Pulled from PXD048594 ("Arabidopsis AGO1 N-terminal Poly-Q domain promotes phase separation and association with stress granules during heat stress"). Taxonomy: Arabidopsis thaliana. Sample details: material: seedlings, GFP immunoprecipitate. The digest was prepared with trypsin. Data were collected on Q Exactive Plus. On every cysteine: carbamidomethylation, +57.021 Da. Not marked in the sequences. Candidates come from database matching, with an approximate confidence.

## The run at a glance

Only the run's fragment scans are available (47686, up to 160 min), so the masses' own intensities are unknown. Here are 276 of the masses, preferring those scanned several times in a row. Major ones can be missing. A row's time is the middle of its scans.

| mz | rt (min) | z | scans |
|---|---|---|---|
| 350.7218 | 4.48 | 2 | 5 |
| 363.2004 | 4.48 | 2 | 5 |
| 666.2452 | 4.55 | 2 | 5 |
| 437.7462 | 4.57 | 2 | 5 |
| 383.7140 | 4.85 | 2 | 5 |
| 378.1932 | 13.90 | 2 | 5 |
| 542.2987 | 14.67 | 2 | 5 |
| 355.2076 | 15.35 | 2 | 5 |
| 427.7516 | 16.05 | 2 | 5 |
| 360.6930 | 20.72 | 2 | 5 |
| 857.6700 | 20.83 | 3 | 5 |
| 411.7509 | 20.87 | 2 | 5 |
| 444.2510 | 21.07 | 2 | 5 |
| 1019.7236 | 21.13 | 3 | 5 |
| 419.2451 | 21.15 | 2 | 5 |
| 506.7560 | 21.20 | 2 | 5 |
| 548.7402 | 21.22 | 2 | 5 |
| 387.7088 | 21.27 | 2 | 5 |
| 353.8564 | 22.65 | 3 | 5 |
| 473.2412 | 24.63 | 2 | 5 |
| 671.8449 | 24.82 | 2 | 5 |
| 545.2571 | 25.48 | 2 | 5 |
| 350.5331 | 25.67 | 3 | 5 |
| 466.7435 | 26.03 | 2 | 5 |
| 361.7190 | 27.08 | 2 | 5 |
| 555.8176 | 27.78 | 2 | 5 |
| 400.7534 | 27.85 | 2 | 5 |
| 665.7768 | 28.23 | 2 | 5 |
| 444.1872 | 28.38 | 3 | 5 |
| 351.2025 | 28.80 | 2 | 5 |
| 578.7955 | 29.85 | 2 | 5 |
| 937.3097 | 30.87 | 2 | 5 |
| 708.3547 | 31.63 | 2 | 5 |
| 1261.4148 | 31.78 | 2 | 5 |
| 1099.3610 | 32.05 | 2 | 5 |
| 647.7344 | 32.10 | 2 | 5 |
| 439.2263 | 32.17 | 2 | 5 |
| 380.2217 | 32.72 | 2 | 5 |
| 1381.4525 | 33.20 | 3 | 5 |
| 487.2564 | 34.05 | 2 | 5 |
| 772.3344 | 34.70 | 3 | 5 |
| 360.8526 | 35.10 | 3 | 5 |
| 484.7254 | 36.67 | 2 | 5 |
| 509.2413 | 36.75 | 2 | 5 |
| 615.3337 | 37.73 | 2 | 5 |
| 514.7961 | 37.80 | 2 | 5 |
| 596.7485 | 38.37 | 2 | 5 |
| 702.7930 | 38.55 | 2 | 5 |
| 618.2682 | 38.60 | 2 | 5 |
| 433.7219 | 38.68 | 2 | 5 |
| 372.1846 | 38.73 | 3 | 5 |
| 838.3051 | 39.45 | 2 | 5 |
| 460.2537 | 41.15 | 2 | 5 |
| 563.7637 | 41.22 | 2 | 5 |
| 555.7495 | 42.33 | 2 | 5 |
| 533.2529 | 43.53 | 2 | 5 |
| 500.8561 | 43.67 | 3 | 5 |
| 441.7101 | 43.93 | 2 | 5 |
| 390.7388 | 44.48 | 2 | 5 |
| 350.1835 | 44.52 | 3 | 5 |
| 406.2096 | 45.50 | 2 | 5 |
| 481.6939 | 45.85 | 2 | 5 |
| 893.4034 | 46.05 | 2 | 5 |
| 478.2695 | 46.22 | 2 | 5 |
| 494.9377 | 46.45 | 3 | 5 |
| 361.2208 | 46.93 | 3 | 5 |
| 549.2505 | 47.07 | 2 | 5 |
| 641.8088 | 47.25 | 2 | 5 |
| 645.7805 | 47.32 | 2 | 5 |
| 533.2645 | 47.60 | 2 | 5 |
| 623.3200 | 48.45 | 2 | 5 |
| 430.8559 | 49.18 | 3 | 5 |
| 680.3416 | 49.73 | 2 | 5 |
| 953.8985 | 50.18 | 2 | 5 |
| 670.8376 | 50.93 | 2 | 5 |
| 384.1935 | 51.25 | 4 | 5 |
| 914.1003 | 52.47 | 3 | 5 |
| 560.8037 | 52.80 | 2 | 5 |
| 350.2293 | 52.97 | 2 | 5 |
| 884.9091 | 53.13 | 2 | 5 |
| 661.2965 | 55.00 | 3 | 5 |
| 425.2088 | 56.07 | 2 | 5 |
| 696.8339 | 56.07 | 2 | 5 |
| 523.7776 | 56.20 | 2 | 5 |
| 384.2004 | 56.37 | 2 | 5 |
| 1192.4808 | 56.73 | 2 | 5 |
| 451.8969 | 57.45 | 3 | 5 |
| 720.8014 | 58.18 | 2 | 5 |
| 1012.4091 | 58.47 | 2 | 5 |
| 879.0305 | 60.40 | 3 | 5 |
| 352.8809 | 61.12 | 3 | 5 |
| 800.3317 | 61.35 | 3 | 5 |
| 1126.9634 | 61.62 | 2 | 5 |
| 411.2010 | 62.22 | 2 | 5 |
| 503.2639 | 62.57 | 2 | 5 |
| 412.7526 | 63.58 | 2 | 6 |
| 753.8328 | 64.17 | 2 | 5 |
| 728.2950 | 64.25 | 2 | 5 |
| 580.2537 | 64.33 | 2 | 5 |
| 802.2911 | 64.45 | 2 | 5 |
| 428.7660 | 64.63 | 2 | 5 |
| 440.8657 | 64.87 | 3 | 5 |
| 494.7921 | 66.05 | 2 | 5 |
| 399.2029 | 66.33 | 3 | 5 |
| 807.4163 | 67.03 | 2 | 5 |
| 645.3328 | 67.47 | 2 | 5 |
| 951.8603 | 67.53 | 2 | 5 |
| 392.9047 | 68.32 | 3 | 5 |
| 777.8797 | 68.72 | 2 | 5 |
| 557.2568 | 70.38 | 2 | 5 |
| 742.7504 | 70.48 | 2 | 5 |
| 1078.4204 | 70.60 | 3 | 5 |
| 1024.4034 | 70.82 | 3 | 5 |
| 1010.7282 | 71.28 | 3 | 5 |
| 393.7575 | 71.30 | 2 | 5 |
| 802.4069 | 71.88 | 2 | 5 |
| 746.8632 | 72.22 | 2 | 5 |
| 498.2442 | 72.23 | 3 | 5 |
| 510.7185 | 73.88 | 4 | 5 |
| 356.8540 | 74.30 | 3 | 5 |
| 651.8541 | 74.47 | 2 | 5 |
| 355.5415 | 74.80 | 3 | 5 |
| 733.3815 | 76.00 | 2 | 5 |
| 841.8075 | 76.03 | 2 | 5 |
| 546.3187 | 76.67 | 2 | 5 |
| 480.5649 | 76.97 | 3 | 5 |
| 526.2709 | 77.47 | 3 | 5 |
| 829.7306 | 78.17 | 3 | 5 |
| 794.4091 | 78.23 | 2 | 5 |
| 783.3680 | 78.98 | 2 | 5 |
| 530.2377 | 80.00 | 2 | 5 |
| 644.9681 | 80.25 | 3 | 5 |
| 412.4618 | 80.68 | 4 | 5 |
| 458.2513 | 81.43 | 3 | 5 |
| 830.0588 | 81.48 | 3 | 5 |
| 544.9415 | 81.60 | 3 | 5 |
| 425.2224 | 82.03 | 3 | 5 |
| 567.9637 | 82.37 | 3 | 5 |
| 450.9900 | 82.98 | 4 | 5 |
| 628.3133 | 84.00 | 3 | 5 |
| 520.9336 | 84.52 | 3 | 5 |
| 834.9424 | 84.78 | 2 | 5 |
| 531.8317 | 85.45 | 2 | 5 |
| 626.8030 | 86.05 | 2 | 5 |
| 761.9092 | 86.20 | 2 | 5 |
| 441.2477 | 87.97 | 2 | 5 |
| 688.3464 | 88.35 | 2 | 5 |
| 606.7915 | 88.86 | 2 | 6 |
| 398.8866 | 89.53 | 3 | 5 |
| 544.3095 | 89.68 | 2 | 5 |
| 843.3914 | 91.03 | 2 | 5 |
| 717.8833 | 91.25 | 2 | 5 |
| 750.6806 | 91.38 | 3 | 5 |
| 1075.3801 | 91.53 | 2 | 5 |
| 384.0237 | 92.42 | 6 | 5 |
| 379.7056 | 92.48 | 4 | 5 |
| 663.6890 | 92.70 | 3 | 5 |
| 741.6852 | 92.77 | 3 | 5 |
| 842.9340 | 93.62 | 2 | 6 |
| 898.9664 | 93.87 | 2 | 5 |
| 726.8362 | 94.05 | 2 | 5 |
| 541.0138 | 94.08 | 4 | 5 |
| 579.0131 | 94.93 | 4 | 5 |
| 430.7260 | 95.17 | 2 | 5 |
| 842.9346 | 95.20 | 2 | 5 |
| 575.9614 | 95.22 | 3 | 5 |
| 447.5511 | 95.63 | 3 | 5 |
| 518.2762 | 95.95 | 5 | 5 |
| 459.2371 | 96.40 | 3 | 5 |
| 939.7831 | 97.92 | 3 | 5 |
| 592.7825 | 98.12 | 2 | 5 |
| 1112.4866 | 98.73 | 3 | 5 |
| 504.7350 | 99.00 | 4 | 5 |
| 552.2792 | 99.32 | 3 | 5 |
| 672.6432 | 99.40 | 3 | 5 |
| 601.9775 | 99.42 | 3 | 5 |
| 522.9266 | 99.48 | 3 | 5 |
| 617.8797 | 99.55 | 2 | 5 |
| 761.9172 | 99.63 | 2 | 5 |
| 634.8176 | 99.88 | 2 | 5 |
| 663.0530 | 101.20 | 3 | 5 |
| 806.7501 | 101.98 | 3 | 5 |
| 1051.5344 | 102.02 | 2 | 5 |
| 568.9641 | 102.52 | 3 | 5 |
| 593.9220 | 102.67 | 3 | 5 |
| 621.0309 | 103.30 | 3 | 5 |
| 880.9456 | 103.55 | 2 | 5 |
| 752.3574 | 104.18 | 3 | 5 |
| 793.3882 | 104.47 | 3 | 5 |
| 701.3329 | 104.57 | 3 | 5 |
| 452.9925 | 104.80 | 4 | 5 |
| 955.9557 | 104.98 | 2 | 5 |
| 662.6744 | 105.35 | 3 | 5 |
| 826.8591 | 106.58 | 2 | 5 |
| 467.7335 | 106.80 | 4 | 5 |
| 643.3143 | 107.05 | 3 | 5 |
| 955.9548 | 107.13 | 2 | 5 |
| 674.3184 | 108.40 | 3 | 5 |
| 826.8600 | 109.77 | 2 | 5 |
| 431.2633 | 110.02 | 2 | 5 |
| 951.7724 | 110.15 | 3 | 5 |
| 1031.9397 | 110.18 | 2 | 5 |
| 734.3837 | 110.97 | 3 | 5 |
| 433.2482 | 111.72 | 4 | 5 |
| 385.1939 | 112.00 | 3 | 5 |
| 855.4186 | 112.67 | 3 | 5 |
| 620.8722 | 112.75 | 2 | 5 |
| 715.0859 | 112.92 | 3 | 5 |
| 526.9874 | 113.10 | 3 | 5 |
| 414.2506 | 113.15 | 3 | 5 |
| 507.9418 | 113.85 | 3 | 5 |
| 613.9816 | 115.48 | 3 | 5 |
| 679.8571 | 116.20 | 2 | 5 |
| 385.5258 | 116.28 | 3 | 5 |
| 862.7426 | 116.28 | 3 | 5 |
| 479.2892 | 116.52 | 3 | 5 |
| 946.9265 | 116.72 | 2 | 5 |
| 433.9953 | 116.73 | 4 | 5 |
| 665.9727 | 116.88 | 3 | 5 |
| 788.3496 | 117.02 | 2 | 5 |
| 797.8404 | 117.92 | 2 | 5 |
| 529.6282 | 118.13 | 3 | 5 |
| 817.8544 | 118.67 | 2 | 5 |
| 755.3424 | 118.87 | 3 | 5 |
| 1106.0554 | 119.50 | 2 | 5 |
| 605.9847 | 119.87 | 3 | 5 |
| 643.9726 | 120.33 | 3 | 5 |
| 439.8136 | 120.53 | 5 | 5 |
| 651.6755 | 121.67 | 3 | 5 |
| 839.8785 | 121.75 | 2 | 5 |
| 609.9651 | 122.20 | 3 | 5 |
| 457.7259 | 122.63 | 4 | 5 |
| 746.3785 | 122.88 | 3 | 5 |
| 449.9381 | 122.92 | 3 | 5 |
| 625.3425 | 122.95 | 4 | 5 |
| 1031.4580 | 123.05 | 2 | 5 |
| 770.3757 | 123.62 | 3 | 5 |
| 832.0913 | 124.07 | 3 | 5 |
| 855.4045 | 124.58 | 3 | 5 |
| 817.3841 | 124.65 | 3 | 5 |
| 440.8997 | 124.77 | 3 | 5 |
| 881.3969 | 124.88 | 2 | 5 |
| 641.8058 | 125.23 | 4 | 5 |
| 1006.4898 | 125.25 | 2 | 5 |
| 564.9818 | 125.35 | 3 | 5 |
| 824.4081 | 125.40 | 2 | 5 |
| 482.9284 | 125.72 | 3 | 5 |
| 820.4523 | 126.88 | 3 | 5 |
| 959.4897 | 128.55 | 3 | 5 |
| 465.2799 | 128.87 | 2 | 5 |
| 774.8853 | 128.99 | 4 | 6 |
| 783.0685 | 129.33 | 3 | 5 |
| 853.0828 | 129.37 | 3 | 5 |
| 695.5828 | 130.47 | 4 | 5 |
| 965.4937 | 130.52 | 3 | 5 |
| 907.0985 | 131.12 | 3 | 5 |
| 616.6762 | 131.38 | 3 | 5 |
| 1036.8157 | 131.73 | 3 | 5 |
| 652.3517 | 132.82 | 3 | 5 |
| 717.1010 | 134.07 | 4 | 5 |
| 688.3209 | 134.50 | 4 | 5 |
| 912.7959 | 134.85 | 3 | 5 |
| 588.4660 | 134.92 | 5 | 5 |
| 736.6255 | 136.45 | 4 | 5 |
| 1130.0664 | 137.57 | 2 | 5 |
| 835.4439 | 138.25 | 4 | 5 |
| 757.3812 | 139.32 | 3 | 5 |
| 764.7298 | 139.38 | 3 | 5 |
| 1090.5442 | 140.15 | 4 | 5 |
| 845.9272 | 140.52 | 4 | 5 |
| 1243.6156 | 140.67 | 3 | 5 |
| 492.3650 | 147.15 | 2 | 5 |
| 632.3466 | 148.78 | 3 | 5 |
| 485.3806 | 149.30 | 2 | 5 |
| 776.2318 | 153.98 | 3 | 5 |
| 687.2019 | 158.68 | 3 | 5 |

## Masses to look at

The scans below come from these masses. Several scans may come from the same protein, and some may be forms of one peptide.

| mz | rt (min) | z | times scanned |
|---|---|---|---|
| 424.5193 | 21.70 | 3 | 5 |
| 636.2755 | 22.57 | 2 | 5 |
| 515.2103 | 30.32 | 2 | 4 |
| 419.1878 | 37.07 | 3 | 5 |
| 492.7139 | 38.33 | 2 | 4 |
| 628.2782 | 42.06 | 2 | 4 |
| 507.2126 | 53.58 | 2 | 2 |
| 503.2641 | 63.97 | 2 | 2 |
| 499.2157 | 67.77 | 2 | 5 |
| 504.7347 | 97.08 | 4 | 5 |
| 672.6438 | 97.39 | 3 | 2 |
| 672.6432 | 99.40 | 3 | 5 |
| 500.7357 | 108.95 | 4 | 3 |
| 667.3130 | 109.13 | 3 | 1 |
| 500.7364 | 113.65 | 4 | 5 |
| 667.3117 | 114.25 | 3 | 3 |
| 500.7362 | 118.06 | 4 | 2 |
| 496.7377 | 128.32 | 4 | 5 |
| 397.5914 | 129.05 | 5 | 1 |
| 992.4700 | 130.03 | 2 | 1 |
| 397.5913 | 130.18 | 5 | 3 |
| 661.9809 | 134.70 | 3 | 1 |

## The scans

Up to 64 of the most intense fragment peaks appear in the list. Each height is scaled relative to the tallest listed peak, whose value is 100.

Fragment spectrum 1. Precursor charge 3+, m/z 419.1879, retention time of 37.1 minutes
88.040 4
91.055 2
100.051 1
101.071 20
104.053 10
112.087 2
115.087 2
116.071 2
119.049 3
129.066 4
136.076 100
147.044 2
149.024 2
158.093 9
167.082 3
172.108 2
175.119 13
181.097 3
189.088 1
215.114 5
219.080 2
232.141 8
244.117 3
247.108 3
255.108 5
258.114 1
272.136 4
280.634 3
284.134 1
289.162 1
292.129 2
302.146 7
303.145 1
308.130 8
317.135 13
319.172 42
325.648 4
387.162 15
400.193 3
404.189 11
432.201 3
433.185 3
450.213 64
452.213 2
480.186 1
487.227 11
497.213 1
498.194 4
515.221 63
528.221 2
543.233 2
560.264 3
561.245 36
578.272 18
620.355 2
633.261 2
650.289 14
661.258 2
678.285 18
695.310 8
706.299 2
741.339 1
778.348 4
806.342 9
Call: DRDQYQMSGR
Certainty: secure
Also possible: nothing close
Peak identities: 88.040 is a1, 101.071 is imm Q, 104.053 is imm M, 112.087 is imm R-17, 136.076 is imm Y, 158.093 is y1-17, 175.119 is y1, 215.114 is y2-17, 219.080 is MS internal, 232.141 is y2, 255.108 is b2-17, 258.114 is b4^2, 272.136 is b2, 280.634 is y5-18^2, 292.129 is QY internal, 302.146 is y3-17, 319.172 is y3, 387.162 is b3, 400.193 is RDQ internal, 432.201 is y4-18, 433.185 is y4-17, 450.213 is y4, 487.227 is a4, 497.213 is b4-18, 498.194 is b4-17, 515.221 is b4, 560.264 is y5-18, 561.245 is y5-17, 578.272 is y5, 650.289 is a5, 661.258 is b5-17, 678.285 is b5, 741.339 is y6, 778.348 is a6, 806.342 is b6

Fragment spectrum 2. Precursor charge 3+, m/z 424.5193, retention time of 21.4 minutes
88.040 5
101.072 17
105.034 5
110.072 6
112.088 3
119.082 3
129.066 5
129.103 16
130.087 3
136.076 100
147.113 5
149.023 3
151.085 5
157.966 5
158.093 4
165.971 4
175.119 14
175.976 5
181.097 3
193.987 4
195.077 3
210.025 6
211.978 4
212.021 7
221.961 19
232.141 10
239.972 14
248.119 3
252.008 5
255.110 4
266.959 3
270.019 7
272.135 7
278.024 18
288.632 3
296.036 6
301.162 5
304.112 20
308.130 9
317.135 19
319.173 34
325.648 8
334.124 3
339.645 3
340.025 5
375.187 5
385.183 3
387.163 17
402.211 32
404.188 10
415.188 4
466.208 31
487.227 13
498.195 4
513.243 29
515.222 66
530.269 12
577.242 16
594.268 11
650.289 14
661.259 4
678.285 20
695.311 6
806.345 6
Against scan 1, this peptide measures about 15.99 Da heavier. The peaks in common include that scan's b2, b3, b4, b5, b6, y1, y2 and y3. Shifted by that mass: scan 1's y4 to 466.208, y5 to 594.268.
Call: DRDQYQM[+15.9949]SGR
Certainty: secure
Also possible: nothing close
Peak identities: 88.040 is a1, 101.072 is imm Q, 112.088 is imm R-17, 136.076 is imm Y, 151.085 is y3-18^2, 158.093 is y1-17, 175.119 is y1, 232.141 is y2, 255.110 is b2-17, 272.135 is b2, 288.632 is y5-18^2, 301.162 is y3-18, 319.173 is y3, 339.645 is b5^2, 387.163 is b3, 402.211 is y4-64, 466.208 is y4, 487.227 is a4, 498.195 is b4-17, 515.222 is b4, 530.269 is y5-64, 577.242 is y5-17, 594.268 is y5, 650.289 is a5, 661.259 is b5-17, 678.285 is b5, 806.345 is b6

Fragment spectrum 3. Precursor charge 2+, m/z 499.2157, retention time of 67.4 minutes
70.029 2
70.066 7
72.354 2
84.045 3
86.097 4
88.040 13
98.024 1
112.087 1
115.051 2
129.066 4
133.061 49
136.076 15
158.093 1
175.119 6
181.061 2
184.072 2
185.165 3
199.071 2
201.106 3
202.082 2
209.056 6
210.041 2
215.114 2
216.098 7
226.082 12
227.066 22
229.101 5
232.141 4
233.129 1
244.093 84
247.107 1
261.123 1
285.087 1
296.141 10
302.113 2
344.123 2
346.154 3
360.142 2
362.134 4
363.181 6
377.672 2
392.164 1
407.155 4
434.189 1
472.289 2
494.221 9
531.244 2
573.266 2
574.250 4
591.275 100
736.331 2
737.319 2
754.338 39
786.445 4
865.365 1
Call: DQYPMMGR
Certainty: secure
Also possible: nothing close
Peak identities: 70.066 is imm P, 84.045 is imm Q-17, 88.040 is a1, 112.087 is imm R-17, 136.076 is imm Y, 158.093 is y1-17, 175.119 is y1, 201.106 is PM-28 internal, 215.114 is y2-17, 216.098 is a2, 226.082 is b2-18, 227.066 is b2-17, 229.101 is PM internal, 232.141 is y2, 233.129 is YP-28 internal, 244.093 is b2, 261.123 is YP internal, 296.141 is y5^2, 346.154 is y3-17, 360.142 is PMM internal, 363.181 is y3, 377.672 is y6^2, 392.164 is YPM internal, 407.155 is b3, 494.221 is y4, 574.250 is y5-17, 591.275 is y5, 754.338 is y6, 865.365 is y7-17

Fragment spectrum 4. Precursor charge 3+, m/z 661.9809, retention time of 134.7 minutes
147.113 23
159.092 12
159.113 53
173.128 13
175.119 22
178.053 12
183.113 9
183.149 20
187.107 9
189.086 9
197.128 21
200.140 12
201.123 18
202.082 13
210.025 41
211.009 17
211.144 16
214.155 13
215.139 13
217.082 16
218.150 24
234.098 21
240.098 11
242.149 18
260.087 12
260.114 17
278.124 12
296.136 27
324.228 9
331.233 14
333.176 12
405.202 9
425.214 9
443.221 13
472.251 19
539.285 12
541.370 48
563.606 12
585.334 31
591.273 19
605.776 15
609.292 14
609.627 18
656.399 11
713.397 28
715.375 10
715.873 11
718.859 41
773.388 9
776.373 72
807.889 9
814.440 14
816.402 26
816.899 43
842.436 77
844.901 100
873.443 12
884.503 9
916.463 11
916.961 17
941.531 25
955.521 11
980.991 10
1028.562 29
Call: GTHHDIIGRDQYPMMGR
Certainty: probable
Also possible: nothing close
Peak identities: 175.119 is y1, 278.124 is b3-18, 296.136 is b3, 563.606 is y14^3, 591.273 is y5, 605.776 is y10^2, 609.292 is y15^3, 609.627 is y15^3 M+1, 718.859 is y12^2, 776.373 is y13^2, 844.901 is y14^2
Apparently also in the isolation window: SREVLQELSGDLDPIIAK/3 at m/z 661.70, with 147.113 is y1, 218.150 is y2, 331.233 is y3, 472.251 is b4, 541.370 is y5, 585.334 is b5, 656.399 is y6, 713.397 is b6, 842.436 is b7, 884.503 is y8, 941.531 is y9, 955.521 is b8, 1028.562 is y10

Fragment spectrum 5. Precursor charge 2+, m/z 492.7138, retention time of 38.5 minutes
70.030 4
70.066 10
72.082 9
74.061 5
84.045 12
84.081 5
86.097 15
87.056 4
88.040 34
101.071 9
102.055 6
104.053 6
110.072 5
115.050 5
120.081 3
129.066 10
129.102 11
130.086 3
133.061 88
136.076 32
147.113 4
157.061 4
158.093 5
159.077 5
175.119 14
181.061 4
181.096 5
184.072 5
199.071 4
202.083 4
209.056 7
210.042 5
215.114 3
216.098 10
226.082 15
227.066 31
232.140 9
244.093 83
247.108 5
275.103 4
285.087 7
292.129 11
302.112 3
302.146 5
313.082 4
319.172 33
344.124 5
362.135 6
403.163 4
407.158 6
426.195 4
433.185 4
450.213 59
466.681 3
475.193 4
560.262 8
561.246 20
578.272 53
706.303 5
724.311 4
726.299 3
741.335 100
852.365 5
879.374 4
Against scan 1, this peptide measures about 271.13 Da lighter. Shared peaks include scan 1's y1, y2, y3, y4, y5 and y6. Moved by the same mass: that scan's b4 to 244.093 (b2 here), b5 to 407.158 (b3 here).
Call: DQYQMSGR
Certainty: secure
Also possible: nothing close
Peak identities: 84.045 is imm Q-17, 88.040 is a1, 101.071 is imm Q, 104.053 is imm M, 136.076 is imm Y, 158.093 is y1-17, 175.119 is y1, 215.114 is y2-17, 216.098 is a2, 226.082 is b2-18, 227.066 is b2-17, 232.140 is y2, 244.093 is b2, 292.129 is QY internal, 302.146 is y3-17, 319.172 is y3, 407.158 is b3, 426.195 is y7-18^2, 433.185 is y4-17, 450.213 is y4, 560.262 is y5-18, 561.246 is y5-17, 578.272 is y5, 724.311 is y6-17, 741.335 is y6, 852.365 is y7-17

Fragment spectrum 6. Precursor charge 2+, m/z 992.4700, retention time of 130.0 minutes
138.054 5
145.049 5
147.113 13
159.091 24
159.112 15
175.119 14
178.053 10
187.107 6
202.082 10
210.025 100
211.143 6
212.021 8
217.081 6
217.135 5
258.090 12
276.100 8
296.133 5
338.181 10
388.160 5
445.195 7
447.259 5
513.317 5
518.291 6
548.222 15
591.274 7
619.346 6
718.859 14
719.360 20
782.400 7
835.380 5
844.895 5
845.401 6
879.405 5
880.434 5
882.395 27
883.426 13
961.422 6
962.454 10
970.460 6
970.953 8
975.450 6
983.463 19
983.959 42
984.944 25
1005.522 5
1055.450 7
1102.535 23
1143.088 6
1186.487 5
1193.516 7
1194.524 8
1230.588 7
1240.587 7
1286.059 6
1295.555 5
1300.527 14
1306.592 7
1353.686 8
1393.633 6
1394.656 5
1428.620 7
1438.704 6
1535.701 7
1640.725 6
The same neutral mass as scan 4, in a different charge state, but 5 min earlier. Shared peaks include that scan's b3, y1, y5, y12^2 and y14^2.
Call: GTHHDIIGRDQYPMMGR
Certainty: probable
Also possible: nothing close
Peak identities: 175.119 is y1, 296.133 is b3, 548.222 is b5, 591.274 is y5, 718.859 is y12^2, 719.360 is y12^2 M+1, 844.895 is y14^2, 845.401 is y14^2 M+1, 882.395 is y7, 983.463 is precursor-18^2, 983.959 is precursor-17^2, 1102.535 is b10, 1193.516 is y10-17, 1194.524 is y10-17 M+1, 1230.588 is b11, 1306.592 is y11-17, 1393.633 is b12

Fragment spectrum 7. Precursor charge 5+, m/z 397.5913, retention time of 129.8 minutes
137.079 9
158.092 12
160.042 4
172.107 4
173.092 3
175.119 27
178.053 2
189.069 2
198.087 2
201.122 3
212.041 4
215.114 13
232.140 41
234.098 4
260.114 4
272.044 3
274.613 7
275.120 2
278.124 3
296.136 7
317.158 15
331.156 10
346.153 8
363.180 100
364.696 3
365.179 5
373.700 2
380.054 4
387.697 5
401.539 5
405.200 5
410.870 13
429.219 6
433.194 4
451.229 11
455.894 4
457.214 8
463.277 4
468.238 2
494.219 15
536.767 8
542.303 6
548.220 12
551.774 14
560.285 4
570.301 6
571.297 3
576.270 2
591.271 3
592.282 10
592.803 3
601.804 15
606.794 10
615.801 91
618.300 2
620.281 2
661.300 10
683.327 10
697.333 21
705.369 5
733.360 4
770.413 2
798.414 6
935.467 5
The same neutral mass as scan 4, at another charge, but 5 min earlier. Recurring here: that scan's b3, y1 and y5.
Call: GTHHDIIGRDQYPMMGR
Certainty: secure
Also possible: nothing close
Peak identities: 158.092 is y1-17, 175.119 is y1, 189.069 is MG internal, 215.114 is y2-17, 232.140 is y2, 274.613 is b5^2, 278.124 is b3-18, 296.136 is b3, 331.156 is b6^2, 346.153 is y3-17, 363.180 is y3, 387.697 is b7^2, 405.200 is a4, 410.870 is b11^3, 433.194 is b4, 457.214 is GRDQ internal, 494.219 is y4, 548.220 is b5, 551.774 is b10^2, 591.271 is y5, 606.794 is b11-18^2, 615.801 is b11^2, 661.300 is b6, 697.333 is b12^2

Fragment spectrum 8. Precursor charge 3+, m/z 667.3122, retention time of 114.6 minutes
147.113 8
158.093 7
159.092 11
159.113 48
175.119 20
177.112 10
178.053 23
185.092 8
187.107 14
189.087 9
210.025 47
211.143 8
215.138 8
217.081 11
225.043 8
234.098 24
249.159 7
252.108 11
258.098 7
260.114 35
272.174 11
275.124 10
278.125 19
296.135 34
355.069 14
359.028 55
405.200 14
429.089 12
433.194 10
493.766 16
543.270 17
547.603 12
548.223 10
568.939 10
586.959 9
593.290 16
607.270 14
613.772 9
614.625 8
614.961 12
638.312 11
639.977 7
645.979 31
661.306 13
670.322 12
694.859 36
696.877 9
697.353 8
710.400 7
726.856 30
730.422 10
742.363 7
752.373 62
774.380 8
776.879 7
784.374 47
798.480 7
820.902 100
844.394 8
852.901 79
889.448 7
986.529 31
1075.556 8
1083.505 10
Against scan 6, this peptide measures about 15.99 Da heavier. Shared peaks include that scan's b3, b5 and y1. Shifted by that mass, divided by the ion's charge: that scan's y5 to 607.270, y12^2 to 726.856, y14^2 to 852.901.
Call: GTHHDIIGRDQYPM[+15.9949]MGR
Certainty: uncertain
Also possible: GTHHDIIGRDQYPMM[+15.9949]GR (outside chance)
The peaks do not settle the modification site.
Peak identities (top candidate): 158.093 is y1-17, 175.119 is y1, 278.125 is b3-18, 296.135 is b3, 405.200 is a4, 433.194 is b4, 543.270 is y5-64, 548.223 is b5, 568.939 is y14^3, 607.270 is y5, 613.772 is y10^2, 614.625 is y15^3, 614.961 is y15^3 M+1, 645.979 is precursor-64^3, 661.306 is b6, 670.322 is y11^2, 694.859 is y12-64^2, 726.856 is y12^2, 752.373 is y13-64^2, 774.380 is b7, 784.374 is y13^2, 820.902 is y14-64^2, 844.394 is y14-17^2, 852.901 is y14^2

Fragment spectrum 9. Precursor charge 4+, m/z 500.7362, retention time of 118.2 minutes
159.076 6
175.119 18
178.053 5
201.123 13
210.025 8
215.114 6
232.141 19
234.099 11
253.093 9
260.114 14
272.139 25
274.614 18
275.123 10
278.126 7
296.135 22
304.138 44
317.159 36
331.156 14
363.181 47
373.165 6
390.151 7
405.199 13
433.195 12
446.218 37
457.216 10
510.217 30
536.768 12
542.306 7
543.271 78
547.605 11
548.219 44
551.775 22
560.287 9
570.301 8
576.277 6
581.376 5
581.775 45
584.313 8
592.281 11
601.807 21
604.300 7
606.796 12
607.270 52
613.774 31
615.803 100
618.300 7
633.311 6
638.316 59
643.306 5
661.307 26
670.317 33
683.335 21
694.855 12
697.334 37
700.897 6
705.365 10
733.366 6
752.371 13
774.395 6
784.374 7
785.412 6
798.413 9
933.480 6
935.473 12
Relative to scan 6, this peptide measures about 15.99 Da heavier. Shared peaks include that scan's b3, b5 and y1. Shifted by that mass: scan 6's y5 to 607.270.
Call: GTHHDIIGRDQYPM[+15.9949]MGR
Certainty: probable
Also possible: nothing close
Peak identities: 159.076 is b2, 175.119 is y1, 215.114 is y2-17, 232.141 is y2, 253.093 is HD internal, 272.139 is y5-64^2, 274.614 is b5^2, 275.123 is HH internal, 278.126 is b3-18, 296.135 is b3, 304.138 is y5^2, 331.156 is b6^2, 363.181 is y3, 390.151 is HHD internal, 405.199 is a4, 433.195 is b4, 446.218 is y4-64, 457.216 is GRDQ internal, 510.217 is y4, 543.271 is y5-64, 548.219 is b5, 551.775 is b10^2, 581.775 is y10-64^2, 606.796 is b11-18^2, 607.270 is y5, 613.774 is y10^2, 615.803 is b11^2, 633.311 is a6, 638.316 is y11-64^2, 661.307 is b6, 670.317 is y11^2, 697.334 is b12^2, 752.371 is y13-64^2, 774.395 is b7, 784.374 is y13^2

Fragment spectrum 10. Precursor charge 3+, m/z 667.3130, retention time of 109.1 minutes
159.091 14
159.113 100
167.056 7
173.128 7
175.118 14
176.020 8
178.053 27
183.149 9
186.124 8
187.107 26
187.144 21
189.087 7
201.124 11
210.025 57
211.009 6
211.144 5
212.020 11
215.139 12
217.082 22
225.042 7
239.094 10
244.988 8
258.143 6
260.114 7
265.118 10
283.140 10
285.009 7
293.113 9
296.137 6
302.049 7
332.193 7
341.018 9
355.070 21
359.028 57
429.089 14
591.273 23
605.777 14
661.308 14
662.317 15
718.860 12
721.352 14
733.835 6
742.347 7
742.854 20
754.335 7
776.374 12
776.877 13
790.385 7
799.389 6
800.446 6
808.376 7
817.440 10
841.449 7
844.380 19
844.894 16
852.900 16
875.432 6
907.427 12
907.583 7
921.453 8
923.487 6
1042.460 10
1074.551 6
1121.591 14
Compared with scan 6, this peptide measures about 15.99 Da heavier. Shared peaks include that scan's b3, y1, y5 and y12^2. Shifted by that mass, divided by the ion's charge: scan 6's y14^2 to 852.900.
Call: GTHH[+15.9949]DIIGRDQYPMMGR
Certainty: uncertain
Also possible: GTH[+15.9949]HDIIGRDQYPMMGR (outside chance)
The peaks do not settle the modification site.
Peak identities (top candidate): 175.118 is y1, 296.137 is b3, 591.273 is y5, 605.777 is y10^2, 661.308 is precursor-18^3, 662.317 is y11^2, 718.860 is y12^2, 754.335 is y6, 776.374 is y13^2, 776.877 is y13^2 M+1, 790.385 is b7, 844.380 is y14-17^2, 852.900 is y14^2

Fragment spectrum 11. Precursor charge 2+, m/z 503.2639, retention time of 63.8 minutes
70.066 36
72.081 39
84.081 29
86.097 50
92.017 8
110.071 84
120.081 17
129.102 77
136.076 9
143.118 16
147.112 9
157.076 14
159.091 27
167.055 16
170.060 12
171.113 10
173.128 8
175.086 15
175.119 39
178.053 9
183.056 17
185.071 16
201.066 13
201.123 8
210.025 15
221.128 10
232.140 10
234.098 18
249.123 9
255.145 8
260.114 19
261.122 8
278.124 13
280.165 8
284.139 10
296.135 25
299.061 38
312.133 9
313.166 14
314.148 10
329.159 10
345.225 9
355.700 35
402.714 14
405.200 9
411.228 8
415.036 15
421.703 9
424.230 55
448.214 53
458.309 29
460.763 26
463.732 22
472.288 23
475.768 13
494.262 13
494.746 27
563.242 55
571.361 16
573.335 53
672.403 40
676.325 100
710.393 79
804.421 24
Compared with scan 7, the neutral mass is about 978.41 Da lighter. Shared peaks include scan 7's b3, y1 and y2.
Call: GTHHDIIGR
Certainty: secure
Also possible: nothing close
Peak identities: 86.097 is imm L/I, 110.071 is imm H, 175.119 is y1, 232.140 is y2, 278.124 is b3-18, 296.135 is b3, 345.225 is y3, 355.700 is y6^2, 424.230 is y7^2, 458.309 is y4, 494.262 is precursor-18^2, 494.746 is precursor-17^2, 573.335 is y5, 710.393 is y6

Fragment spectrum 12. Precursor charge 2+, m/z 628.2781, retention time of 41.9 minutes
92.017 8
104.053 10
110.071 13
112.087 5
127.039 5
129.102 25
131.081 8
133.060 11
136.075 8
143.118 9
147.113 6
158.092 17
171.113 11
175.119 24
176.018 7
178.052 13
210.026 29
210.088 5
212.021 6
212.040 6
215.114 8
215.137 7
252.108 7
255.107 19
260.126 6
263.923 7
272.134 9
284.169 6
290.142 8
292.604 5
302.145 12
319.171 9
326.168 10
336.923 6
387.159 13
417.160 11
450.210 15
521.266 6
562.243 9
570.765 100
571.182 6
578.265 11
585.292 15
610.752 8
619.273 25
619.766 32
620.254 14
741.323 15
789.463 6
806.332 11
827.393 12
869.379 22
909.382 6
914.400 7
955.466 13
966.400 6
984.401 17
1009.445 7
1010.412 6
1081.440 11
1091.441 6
The same neutral mass as scan 1, at another charge, but 5 min later. Shared peaks include scan 1's b2, b3, b6, y1, y3, y4, y5 and y6.
Call: DRDQYQMSGR
Certainty: secure
Also possible: nothing close
Peak identities: 104.053 is imm M, 112.087 is imm R-17, 136.075 is imm Y, 158.092 is y1-17, 175.119 is y1, 215.114 is y2-17, 255.107 is b2-17, 272.134 is b2, 302.145 is y3-17, 319.171 is y3, 387.159 is b3, 450.210 is y4, 562.243 is y9-17^2, 570.765 is y9^2, 578.265 is y5, 619.273 is precursor-18^2, 619.766 is precursor-17^2, 741.323 is y6, 806.332 is b6, 869.379 is y7, 966.400 is y8-18, 984.401 is y8, 1081.440 is b9

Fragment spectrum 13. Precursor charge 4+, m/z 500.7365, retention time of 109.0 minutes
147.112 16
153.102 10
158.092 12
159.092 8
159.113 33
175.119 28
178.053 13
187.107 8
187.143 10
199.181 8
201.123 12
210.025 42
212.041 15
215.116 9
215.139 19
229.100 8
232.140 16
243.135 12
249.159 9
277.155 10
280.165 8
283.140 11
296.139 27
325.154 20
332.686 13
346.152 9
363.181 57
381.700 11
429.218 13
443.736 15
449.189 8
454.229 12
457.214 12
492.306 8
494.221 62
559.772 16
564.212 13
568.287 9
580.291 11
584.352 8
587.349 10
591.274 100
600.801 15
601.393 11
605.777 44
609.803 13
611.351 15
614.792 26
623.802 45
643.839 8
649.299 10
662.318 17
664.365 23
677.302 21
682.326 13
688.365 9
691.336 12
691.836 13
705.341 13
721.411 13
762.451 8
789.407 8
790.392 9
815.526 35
Same precursor as scan 9, but 9 min earlier. A modification may sit on another residue here, which would move the fragments between the two sites. The peaks in common include that scan's y1, y2 and y3.
Call: GTH[+15.9949]HDIIGRDQYPMMGR
Certainty: uncertain
Also possible: GTHH[+15.9949]DIIGRDQYPMMGR (outside chance)
The peaks do not settle the modification site.
Peak identities (top candidate): 158.092 is y1-17, 175.119 is y1, 215.116 is y2-17, 229.100 is PM internal, 232.140 is y2, 283.140 is b8^3, 296.139 is y5^2, 346.152 is y3-17, 363.181 is y3, 449.189 is b4, 457.214 is GRDQ internal, 494.221 is y4, 559.772 is b10^2, 564.212 is b5, 591.274 is y5, 605.777 is y10^2, 614.792 is b11-18^2, 623.802 is b11^2, 662.318 is y11^2, 677.302 is b6, 705.341 is b12^2, 790.392 is b7

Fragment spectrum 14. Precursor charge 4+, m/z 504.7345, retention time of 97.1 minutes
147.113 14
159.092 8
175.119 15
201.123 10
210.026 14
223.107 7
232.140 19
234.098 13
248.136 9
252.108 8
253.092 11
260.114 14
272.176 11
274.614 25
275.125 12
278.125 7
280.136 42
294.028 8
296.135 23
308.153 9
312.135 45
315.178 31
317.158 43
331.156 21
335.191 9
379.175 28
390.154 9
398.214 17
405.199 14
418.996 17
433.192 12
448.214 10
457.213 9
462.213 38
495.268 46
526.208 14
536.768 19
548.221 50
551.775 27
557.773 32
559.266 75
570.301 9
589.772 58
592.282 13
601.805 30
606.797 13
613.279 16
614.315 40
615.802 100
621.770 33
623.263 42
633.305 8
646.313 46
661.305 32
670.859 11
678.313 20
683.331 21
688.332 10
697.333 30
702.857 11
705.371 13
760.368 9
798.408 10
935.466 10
Against scan 9, this peptide measures about 15.99 Da heavier. Recurring here: that scan's b5^2, b6, b6^2, b10^2, b11^2, b12^2, y1 and y2. Moved by the same mass, divided by the ion's charge: scan 9's y3 to 379.175, y4 to 526.208, y5 to 623.263, y5^2 to 312.135, y10^2 to 621.770.
Call: GTHHDIIGRDQYPM[+15.9949]M[+15.9949]GR
Certainty: secure
Also possible: nothing close
Peak identities: 175.119 is y1, 232.140 is y2, 274.614 is b5^2, 278.125 is b3-18, 280.136 is y5-64^2, 296.135 is b3, 312.135 is y5^2, 315.178 is y3-64, 331.156 is b6^2, 379.175 is y3, 390.154 is HHD internal, 405.199 is a4, 433.192 is b4, 457.213 is GRDQ internal, 462.213 is y4-64, 526.208 is y4, 548.221 is b5, 551.775 is b10^2, 559.266 is y5-64, 589.772 is y10-64^2, 606.797 is b11-18^2, 615.802 is b11^2, 621.770 is y10^2, 623.263 is y5, 646.313 is y11-64^2, 661.305 is b6, 678.313 is y11^2, 688.332 is b12-18^2, 697.333 is b12^2

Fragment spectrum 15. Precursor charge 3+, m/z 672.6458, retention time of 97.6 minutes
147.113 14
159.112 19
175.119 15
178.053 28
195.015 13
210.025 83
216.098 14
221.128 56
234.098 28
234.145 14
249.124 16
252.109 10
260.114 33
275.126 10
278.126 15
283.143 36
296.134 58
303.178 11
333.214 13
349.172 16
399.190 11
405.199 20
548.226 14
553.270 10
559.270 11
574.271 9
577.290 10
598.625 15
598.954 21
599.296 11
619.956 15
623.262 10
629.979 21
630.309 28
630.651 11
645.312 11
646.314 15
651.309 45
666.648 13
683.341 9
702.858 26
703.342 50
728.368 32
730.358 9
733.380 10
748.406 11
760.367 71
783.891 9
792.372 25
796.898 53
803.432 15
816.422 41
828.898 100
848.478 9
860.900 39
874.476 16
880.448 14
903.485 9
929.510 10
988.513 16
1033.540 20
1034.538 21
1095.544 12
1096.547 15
The same neutral mass as scan 14, in a different charge state and at about the same time. Recurring here: that scan's b3, b5, y1 and y5.
Call: GTHHDIIGRDQYPM[+15.9949]M[+15.9949]GR
Certainty: probable
Also possible: nothing close
Peak identities: 175.119 is y1, 278.126 is b3-18, 296.134 is b3, 548.226 is b5, 559.270 is y5-64, 574.271 is y14^3, 619.956 is y15^3, 623.262 is y5, 651.309 is precursor-64^3, 666.648 is precursor-18^3, 760.367 is y13-64^2, 792.372 is y13^2, 828.898 is y14-64^2, 860.900 is y14^2

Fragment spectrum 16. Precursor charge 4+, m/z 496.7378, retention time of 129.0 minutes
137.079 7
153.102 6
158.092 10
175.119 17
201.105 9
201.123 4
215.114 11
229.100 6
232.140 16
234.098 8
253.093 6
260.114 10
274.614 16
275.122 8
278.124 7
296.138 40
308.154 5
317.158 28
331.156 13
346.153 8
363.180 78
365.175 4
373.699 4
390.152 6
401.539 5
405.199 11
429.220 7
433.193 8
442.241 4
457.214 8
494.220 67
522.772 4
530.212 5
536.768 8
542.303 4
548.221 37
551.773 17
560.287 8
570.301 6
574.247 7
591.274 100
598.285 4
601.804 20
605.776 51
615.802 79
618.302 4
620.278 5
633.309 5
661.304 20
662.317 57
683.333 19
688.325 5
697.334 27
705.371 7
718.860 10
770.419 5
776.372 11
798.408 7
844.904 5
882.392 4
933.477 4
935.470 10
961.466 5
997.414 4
The same neutral mass as scan 4, at another charge, but 6 min earlier. Shared peaks include that scan's b3, y1, y5, y10^2, y12^2, y13^2 and y14^2.
Call: GTHHDIIGRDQYPMMGR
Certainty: secure
Also possible: nothing close
Peak identities: 158.092 is y1-17, 175.119 is y1, 201.105 is PM-28 internal, 215.114 is y2-17, 229.100 is PM internal, 232.140 is y2, 253.093 is HD internal, 274.614 is b5^2, 275.122 is HH internal, 278.124 is b3-18, 296.138 is b3, 331.156 is b6^2, 346.153 is y3-17, 363.180 is y3, 390.152 is HHD internal, 405.199 is a4, 433.193 is b4, 442.241 is IGRD internal, 457.214 is GRDQ internal, 494.220 is y4, 530.212 is b5-18, 548.221 is b5, 551.773 is b10^2, 574.247 is y5-17, 591.274 is y5, 605.776 is y10^2, 615.802 is b11^2, 633.309 is a6, 661.304 is b6, 662.317 is y11^2, 688.325 is b12-18^2, 697.334 is b12^2, 718.860 is y12^2, 776.372 is y13^2, 844.904 is y14^2, 882.392 is y7, 997.414 is y8

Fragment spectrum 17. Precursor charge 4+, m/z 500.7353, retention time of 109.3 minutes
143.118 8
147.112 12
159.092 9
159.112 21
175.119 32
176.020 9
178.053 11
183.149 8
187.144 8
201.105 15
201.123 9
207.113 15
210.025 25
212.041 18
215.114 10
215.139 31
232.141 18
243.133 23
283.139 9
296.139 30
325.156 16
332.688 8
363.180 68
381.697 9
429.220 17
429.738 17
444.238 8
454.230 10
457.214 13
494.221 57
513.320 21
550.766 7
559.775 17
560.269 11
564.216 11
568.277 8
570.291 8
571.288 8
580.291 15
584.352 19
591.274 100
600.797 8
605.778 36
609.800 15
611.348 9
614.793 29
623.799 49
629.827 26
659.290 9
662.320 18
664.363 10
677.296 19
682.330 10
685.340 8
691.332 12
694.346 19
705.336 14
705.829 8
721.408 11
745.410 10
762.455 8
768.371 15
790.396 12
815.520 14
Same precursor as scan 9, but 9 min earlier. A modification may sit on another residue here, which would move the fragments between the two sites. Recurring here: scan 9's y1, y2 and y3.
Call: GTH[+15.9949]HDIIGRDQYPMMGR
Certainty: uncertain
Also possible: GTHH[+15.9949]DIIGRDQYPMMGR (outside chance)
The peaks do not settle the modification site.
Peak identities (top candidate): 175.119 is y1, 215.114 is y2-17, 232.141 is y2, 283.139 is b8^3, 296.139 is y5^2, 363.180 is y3, 457.214 is GRDQ internal, 494.221 is y4, 550.766 is b10-18^2, 559.775 is b10^2, 564.216 is b5, 591.274 is y5, 605.778 is y10^2, 614.793 is b11-18^2, 623.799 is b11^2, 659.290 is b6-18, 662.320 is y11^2, 677.296 is b6, 705.336 is b12^2, 790.396 is b7

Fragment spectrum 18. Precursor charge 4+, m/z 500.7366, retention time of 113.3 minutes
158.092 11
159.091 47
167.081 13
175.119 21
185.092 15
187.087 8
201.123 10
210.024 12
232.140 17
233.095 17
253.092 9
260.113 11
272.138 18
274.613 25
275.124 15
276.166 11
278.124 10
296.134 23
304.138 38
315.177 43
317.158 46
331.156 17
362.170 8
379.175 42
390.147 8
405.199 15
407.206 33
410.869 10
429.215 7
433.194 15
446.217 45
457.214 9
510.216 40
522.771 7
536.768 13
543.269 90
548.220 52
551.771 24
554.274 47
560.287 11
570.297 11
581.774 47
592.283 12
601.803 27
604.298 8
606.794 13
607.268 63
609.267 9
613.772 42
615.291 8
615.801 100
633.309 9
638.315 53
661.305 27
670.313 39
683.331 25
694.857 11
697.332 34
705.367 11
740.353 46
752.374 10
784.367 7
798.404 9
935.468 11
The same precursor as scan 9, but 5 min earlier. A modification may sit on another residue here, which would move the fragments between the two sites. The peaks in common include scan 9's y1, y2, y4, y5, y5^2, y10^2, y11^2 and y13^2.
Call: GTHHDIIGRDQYPMM[+15.9949]GR
Certainty: probable
Also possible: GTHHDIIGRDQYPM[+15.9949]MGR (outside chance)
The peaks do not settle the modification site.
Peak identities (top candidate): 158.092 is y1-17, 175.119 is y1, 232.140 is y2, 253.092 is HD internal, 272.138 is y5-64^2, 274.613 is b5^2, 275.124 is HH internal, 278.124 is b3-18, 296.134 is b3, 304.138 is y5^2, 315.177 is y3-64, 331.156 is b6^2, 379.175 is y3, 405.199 is a4, 407.206 is b8-18^2, 410.869 is b11^3, 433.194 is b4, 446.217 is y4-64, 457.214 is GRDQ internal, 510.216 is y4, 543.269 is y5-64, 548.220 is b5, 551.771 is b10^2, 581.774 is y10-64^2, 606.794 is b11-18^2, 607.268 is y5, 613.772 is y10^2, 615.801 is b11^2, 633.309 is a6, 638.315 is y11-64^2, 661.305 is b6, 670.313 is y11^2, 697.332 is b12^2, 752.374 is y13-64^2, 784.367 is y13^2

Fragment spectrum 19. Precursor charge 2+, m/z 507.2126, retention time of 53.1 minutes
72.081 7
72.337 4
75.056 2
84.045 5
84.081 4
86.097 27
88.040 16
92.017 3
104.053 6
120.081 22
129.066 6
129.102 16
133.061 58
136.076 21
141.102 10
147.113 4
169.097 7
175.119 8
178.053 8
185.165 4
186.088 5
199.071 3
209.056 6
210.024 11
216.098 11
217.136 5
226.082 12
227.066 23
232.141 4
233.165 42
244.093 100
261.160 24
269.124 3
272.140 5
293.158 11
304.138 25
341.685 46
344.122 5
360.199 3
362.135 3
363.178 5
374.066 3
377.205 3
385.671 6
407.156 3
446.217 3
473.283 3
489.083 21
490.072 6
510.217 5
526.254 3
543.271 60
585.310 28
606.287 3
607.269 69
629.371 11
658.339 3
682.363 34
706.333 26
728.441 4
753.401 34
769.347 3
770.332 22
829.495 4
Relative to scan 3, this peptide measures about 15.99 Da heavier. Shared peaks include scan 3's b2, b3, y1, y2 and y3. Shifted by that mass, divided by the ion's charge: that scan's y4 to 510.217, y5 to 607.269, y5^2 to 304.138, y6 to 770.332, y6^2 to 385.671.
Call: DQYPM[+15.9949]MGR
Certainty: probable
Also possible: DQYPMM[+15.9949]GR (outside chance)
The peaks do not settle the modification site.
Peak identities (top candidate): 84.045 is imm Q-17, 88.040 is a1, 104.053 is imm M, 136.076 is imm Y, 175.119 is y1, 216.098 is a2, 226.082 is b2-18, 227.066 is b2-17, 232.141 is y2, 244.093 is b2, 272.140 is y5-64^2, 304.138 is y5^2, 363.178 is y3, 385.671 is y6^2, 407.156 is b3, 446.217 is y4-64, 510.217 is y4, 543.271 is y5-64, 607.269 is y5, 706.333 is y6-64, 770.332 is y6

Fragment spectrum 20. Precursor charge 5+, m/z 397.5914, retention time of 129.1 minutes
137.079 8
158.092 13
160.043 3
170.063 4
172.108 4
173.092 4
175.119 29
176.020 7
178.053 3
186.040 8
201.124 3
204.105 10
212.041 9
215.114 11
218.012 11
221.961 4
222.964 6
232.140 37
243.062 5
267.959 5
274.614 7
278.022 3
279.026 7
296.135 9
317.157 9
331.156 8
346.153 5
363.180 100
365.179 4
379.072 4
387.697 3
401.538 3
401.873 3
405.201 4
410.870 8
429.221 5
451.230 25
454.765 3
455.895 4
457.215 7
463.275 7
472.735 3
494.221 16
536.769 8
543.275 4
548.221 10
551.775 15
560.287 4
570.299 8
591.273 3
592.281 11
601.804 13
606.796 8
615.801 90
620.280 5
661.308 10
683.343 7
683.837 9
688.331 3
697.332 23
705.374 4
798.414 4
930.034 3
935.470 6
The same neutral mass as scan 4, in a different charge state, but 6 min earlier. Shared peaks include that scan's b3, y1 and y5.
Call: GTHHDIIGRDQYPMMGR
Certainty: secure
Also possible: nothing close
Peak identities: 158.092 is y1-17, 175.119 is y1, 215.114 is y2-17, 232.140 is y2, 274.614 is b5^2, 296.135 is b3, 331.156 is b6^2, 346.153 is y3-17, 363.180 is y3, 387.697 is b7^2, 410.870 is b11^3, 457.215 is GRDQ internal, 494.221 is y4, 548.221 is b5, 551.775 is b10^2, 591.273 is y5, 606.796 is b11-18^2, 615.801 is b11^2, 661.308 is b6, 688.331 is b12-18^2, 697.332 is b12^2

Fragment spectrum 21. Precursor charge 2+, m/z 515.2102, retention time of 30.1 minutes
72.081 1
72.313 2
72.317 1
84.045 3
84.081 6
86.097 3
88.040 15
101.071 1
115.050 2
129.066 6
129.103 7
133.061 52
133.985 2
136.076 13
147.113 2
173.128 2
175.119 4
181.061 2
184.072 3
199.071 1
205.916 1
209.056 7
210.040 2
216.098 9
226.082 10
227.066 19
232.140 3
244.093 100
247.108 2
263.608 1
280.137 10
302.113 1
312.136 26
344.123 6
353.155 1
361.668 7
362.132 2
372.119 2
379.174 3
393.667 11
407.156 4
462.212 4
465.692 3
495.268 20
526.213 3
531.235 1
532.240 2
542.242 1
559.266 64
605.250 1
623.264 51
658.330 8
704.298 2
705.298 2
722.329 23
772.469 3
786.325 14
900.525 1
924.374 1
Against scan 19, this peptide measures about 16.00 Da heavier. Recurring here: that scan's b2, b3, y1 and y2. Shifted by that mass, divided by the ion's charge: scan 19's y3 to 379.174, y4 to 526.213, y5 to 623.264, y5^2 to 312.136, y6 to 786.325.
Call: DQYPM[+15.9949]M[+15.9949]GR
Certainty: secure
Also possible: nothing close
Peak identities: 84.045 is imm Q-17, 88.040 is a1, 101.071 is imm Q, 136.076 is imm Y, 175.119 is y1, 216.098 is a2, 226.082 is b2-18, 227.066 is b2-17, 232.140 is y2, 244.093 is b2, 263.608 is y4^2, 280.137 is y5-64^2, 312.136 is y5^2, 361.668 is y6-64^2, 379.174 is y3, 393.667 is y6^2, 407.156 is b3, 462.212 is y4-64, 526.213 is y4, 559.266 is y5-64, 623.264 is y5, 722.329 is y6-64, 786.325 is y6

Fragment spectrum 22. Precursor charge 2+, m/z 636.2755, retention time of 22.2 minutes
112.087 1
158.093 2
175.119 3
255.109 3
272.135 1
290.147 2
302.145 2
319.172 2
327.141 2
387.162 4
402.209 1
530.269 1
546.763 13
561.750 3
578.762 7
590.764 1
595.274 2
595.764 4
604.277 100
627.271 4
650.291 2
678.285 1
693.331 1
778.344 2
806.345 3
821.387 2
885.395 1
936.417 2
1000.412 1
The same neutral mass as scan 2, at another charge. The peaks in common include scan 2's b2, b3, b5, b6, y1 and y3.
Call: DRDQYQM[+15.9949]SGR
Certainty: secure
Also possible: nothing close
Peak identities: 112.087 is imm R-17, 158.093 is y1-17, 175.119 is y1, 255.109 is b2-17, 272.135 is b2, 302.145 is y3-17, 319.172 is y3, 387.162 is b3, 402.209 is y4-64, 530.269 is y5-64, 546.763 is y9-64^2, 578.762 is y9^2, 604.277 is precursor-64^2, 627.271 is precursor-18^2, 650.291 is a5, 678.285 is b5, 693.331 is y6-64, 778.344 is a6, 806.345 is b6, 821.387 is y7-64, 885.395 is y7, 936.417 is y8-64, 1000.412 is y8

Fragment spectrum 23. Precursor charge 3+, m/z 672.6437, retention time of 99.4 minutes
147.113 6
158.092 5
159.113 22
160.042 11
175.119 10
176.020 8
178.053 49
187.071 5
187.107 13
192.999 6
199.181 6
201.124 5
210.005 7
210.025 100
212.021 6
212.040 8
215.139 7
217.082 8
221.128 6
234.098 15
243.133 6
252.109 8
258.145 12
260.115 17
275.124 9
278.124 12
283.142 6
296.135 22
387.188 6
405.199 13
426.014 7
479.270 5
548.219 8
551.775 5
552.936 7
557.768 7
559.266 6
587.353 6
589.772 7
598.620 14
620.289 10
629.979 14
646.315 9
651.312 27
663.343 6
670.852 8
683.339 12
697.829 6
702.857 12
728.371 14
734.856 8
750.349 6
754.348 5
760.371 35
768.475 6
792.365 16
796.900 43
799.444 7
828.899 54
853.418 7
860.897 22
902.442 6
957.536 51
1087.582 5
The same neutral mass as scan 14, at another charge, but 2 min later. The peaks in common include scan 14's b3, b5, b10^2 and y1.
Call: GTHHDIIGRDQYPM[+15.9949]M[+15.9949]GR
Certainty: probable
Also possible: nothing close
Peak identities: 158.092 is y1-17, 175.119 is y1, 278.124 is b3-18, 296.135 is b3, 548.219 is b5, 551.775 is b10^2, 559.266 is y5-64, 651.312 is precursor-64^3, 702.857 is y12-64^2, 734.856 is y12^2, 760.371 is y13-64^2, 792.365 is y13^2, 828.899 is y14-64^2, 860.897 is y14^2

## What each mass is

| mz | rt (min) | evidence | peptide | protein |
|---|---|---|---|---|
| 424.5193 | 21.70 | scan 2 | DRDQYQM[+15.9949]SGR | At4g25140 |
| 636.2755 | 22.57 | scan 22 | DRDQYQM[+15.9949]SGR | At4g25140 |
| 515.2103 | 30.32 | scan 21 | DQYPM[+15.9949]M[+15.9949]GR | At4g25140 |
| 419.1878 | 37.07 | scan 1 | DRDQYQMSGR | At4g25140 |
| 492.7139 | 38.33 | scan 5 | DQYQMSGR | At4g25140 |
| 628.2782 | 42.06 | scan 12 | DRDQYQMSGR | At4g25140 |
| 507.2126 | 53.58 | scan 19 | DQYPM[+15.9949]MGR (site uncertain) | At4g25140 |
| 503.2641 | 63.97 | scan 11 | GTHHDIIGR | At4g25140 |
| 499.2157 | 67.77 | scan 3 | DQYPMMGR | At4g25140 |
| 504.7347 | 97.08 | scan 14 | GTHHDIIGRDQYPM[+15.9949]M[+15.9949]GR | At4g25140 |
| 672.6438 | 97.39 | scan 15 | GTHHDIIGRDQYPM[+15.9949]M[+15.9949]GR | At4g25140 |
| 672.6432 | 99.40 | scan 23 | GTHHDIIGRDQYPM[+15.9949]M[+15.9949]GR | At4g25140 |
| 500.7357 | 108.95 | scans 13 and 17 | GTH[+15.9949]HDIIGRDQYPMMGR (uncertain) | At4g25140, if the peptide is right |
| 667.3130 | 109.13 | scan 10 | GTHH[+15.9949]DIIGRDQYPMMGR (uncertain) | At4g25140, if the peptide is right |
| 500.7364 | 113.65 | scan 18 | GTHHDIIGRDQYPMM[+15.9949]GR (site uncertain) | At4g25140 |
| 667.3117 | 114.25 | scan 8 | GTHHDIIGRDQYPM[+15.9949]MGR (site uncertain) | At4g25140 |
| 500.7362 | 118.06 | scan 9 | GTHHDIIGRDQYPM[+15.9949]MGR | At4g25140 |
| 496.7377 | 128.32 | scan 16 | GTHHDIIGRDQYPMMGR | At4g25140 |
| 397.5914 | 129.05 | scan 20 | GTHHDIIGRDQYPMMGR | At4g25140 |
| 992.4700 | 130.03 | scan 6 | GTHHDIIGRDQYPMMGR | At4g25140 |
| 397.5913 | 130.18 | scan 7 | GTHHDIIGRDQYPMMGR | At4g25140 |
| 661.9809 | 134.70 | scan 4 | GTHHDIIGRDQYPMMGR | At4g25140 |

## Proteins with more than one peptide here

- Scans 1, 2, 3, 4, 5, 6, 7, 8, 9, 11, 12, 14, 15, 16, 18, 19, 20, 21, 22 and 23: 5 peptides of Oleosin 18.5 kDa (At4g25140, P29525). These scans cover residues 7-33 of its 173 residues. Scans 10, 13 and 17 may belong here too.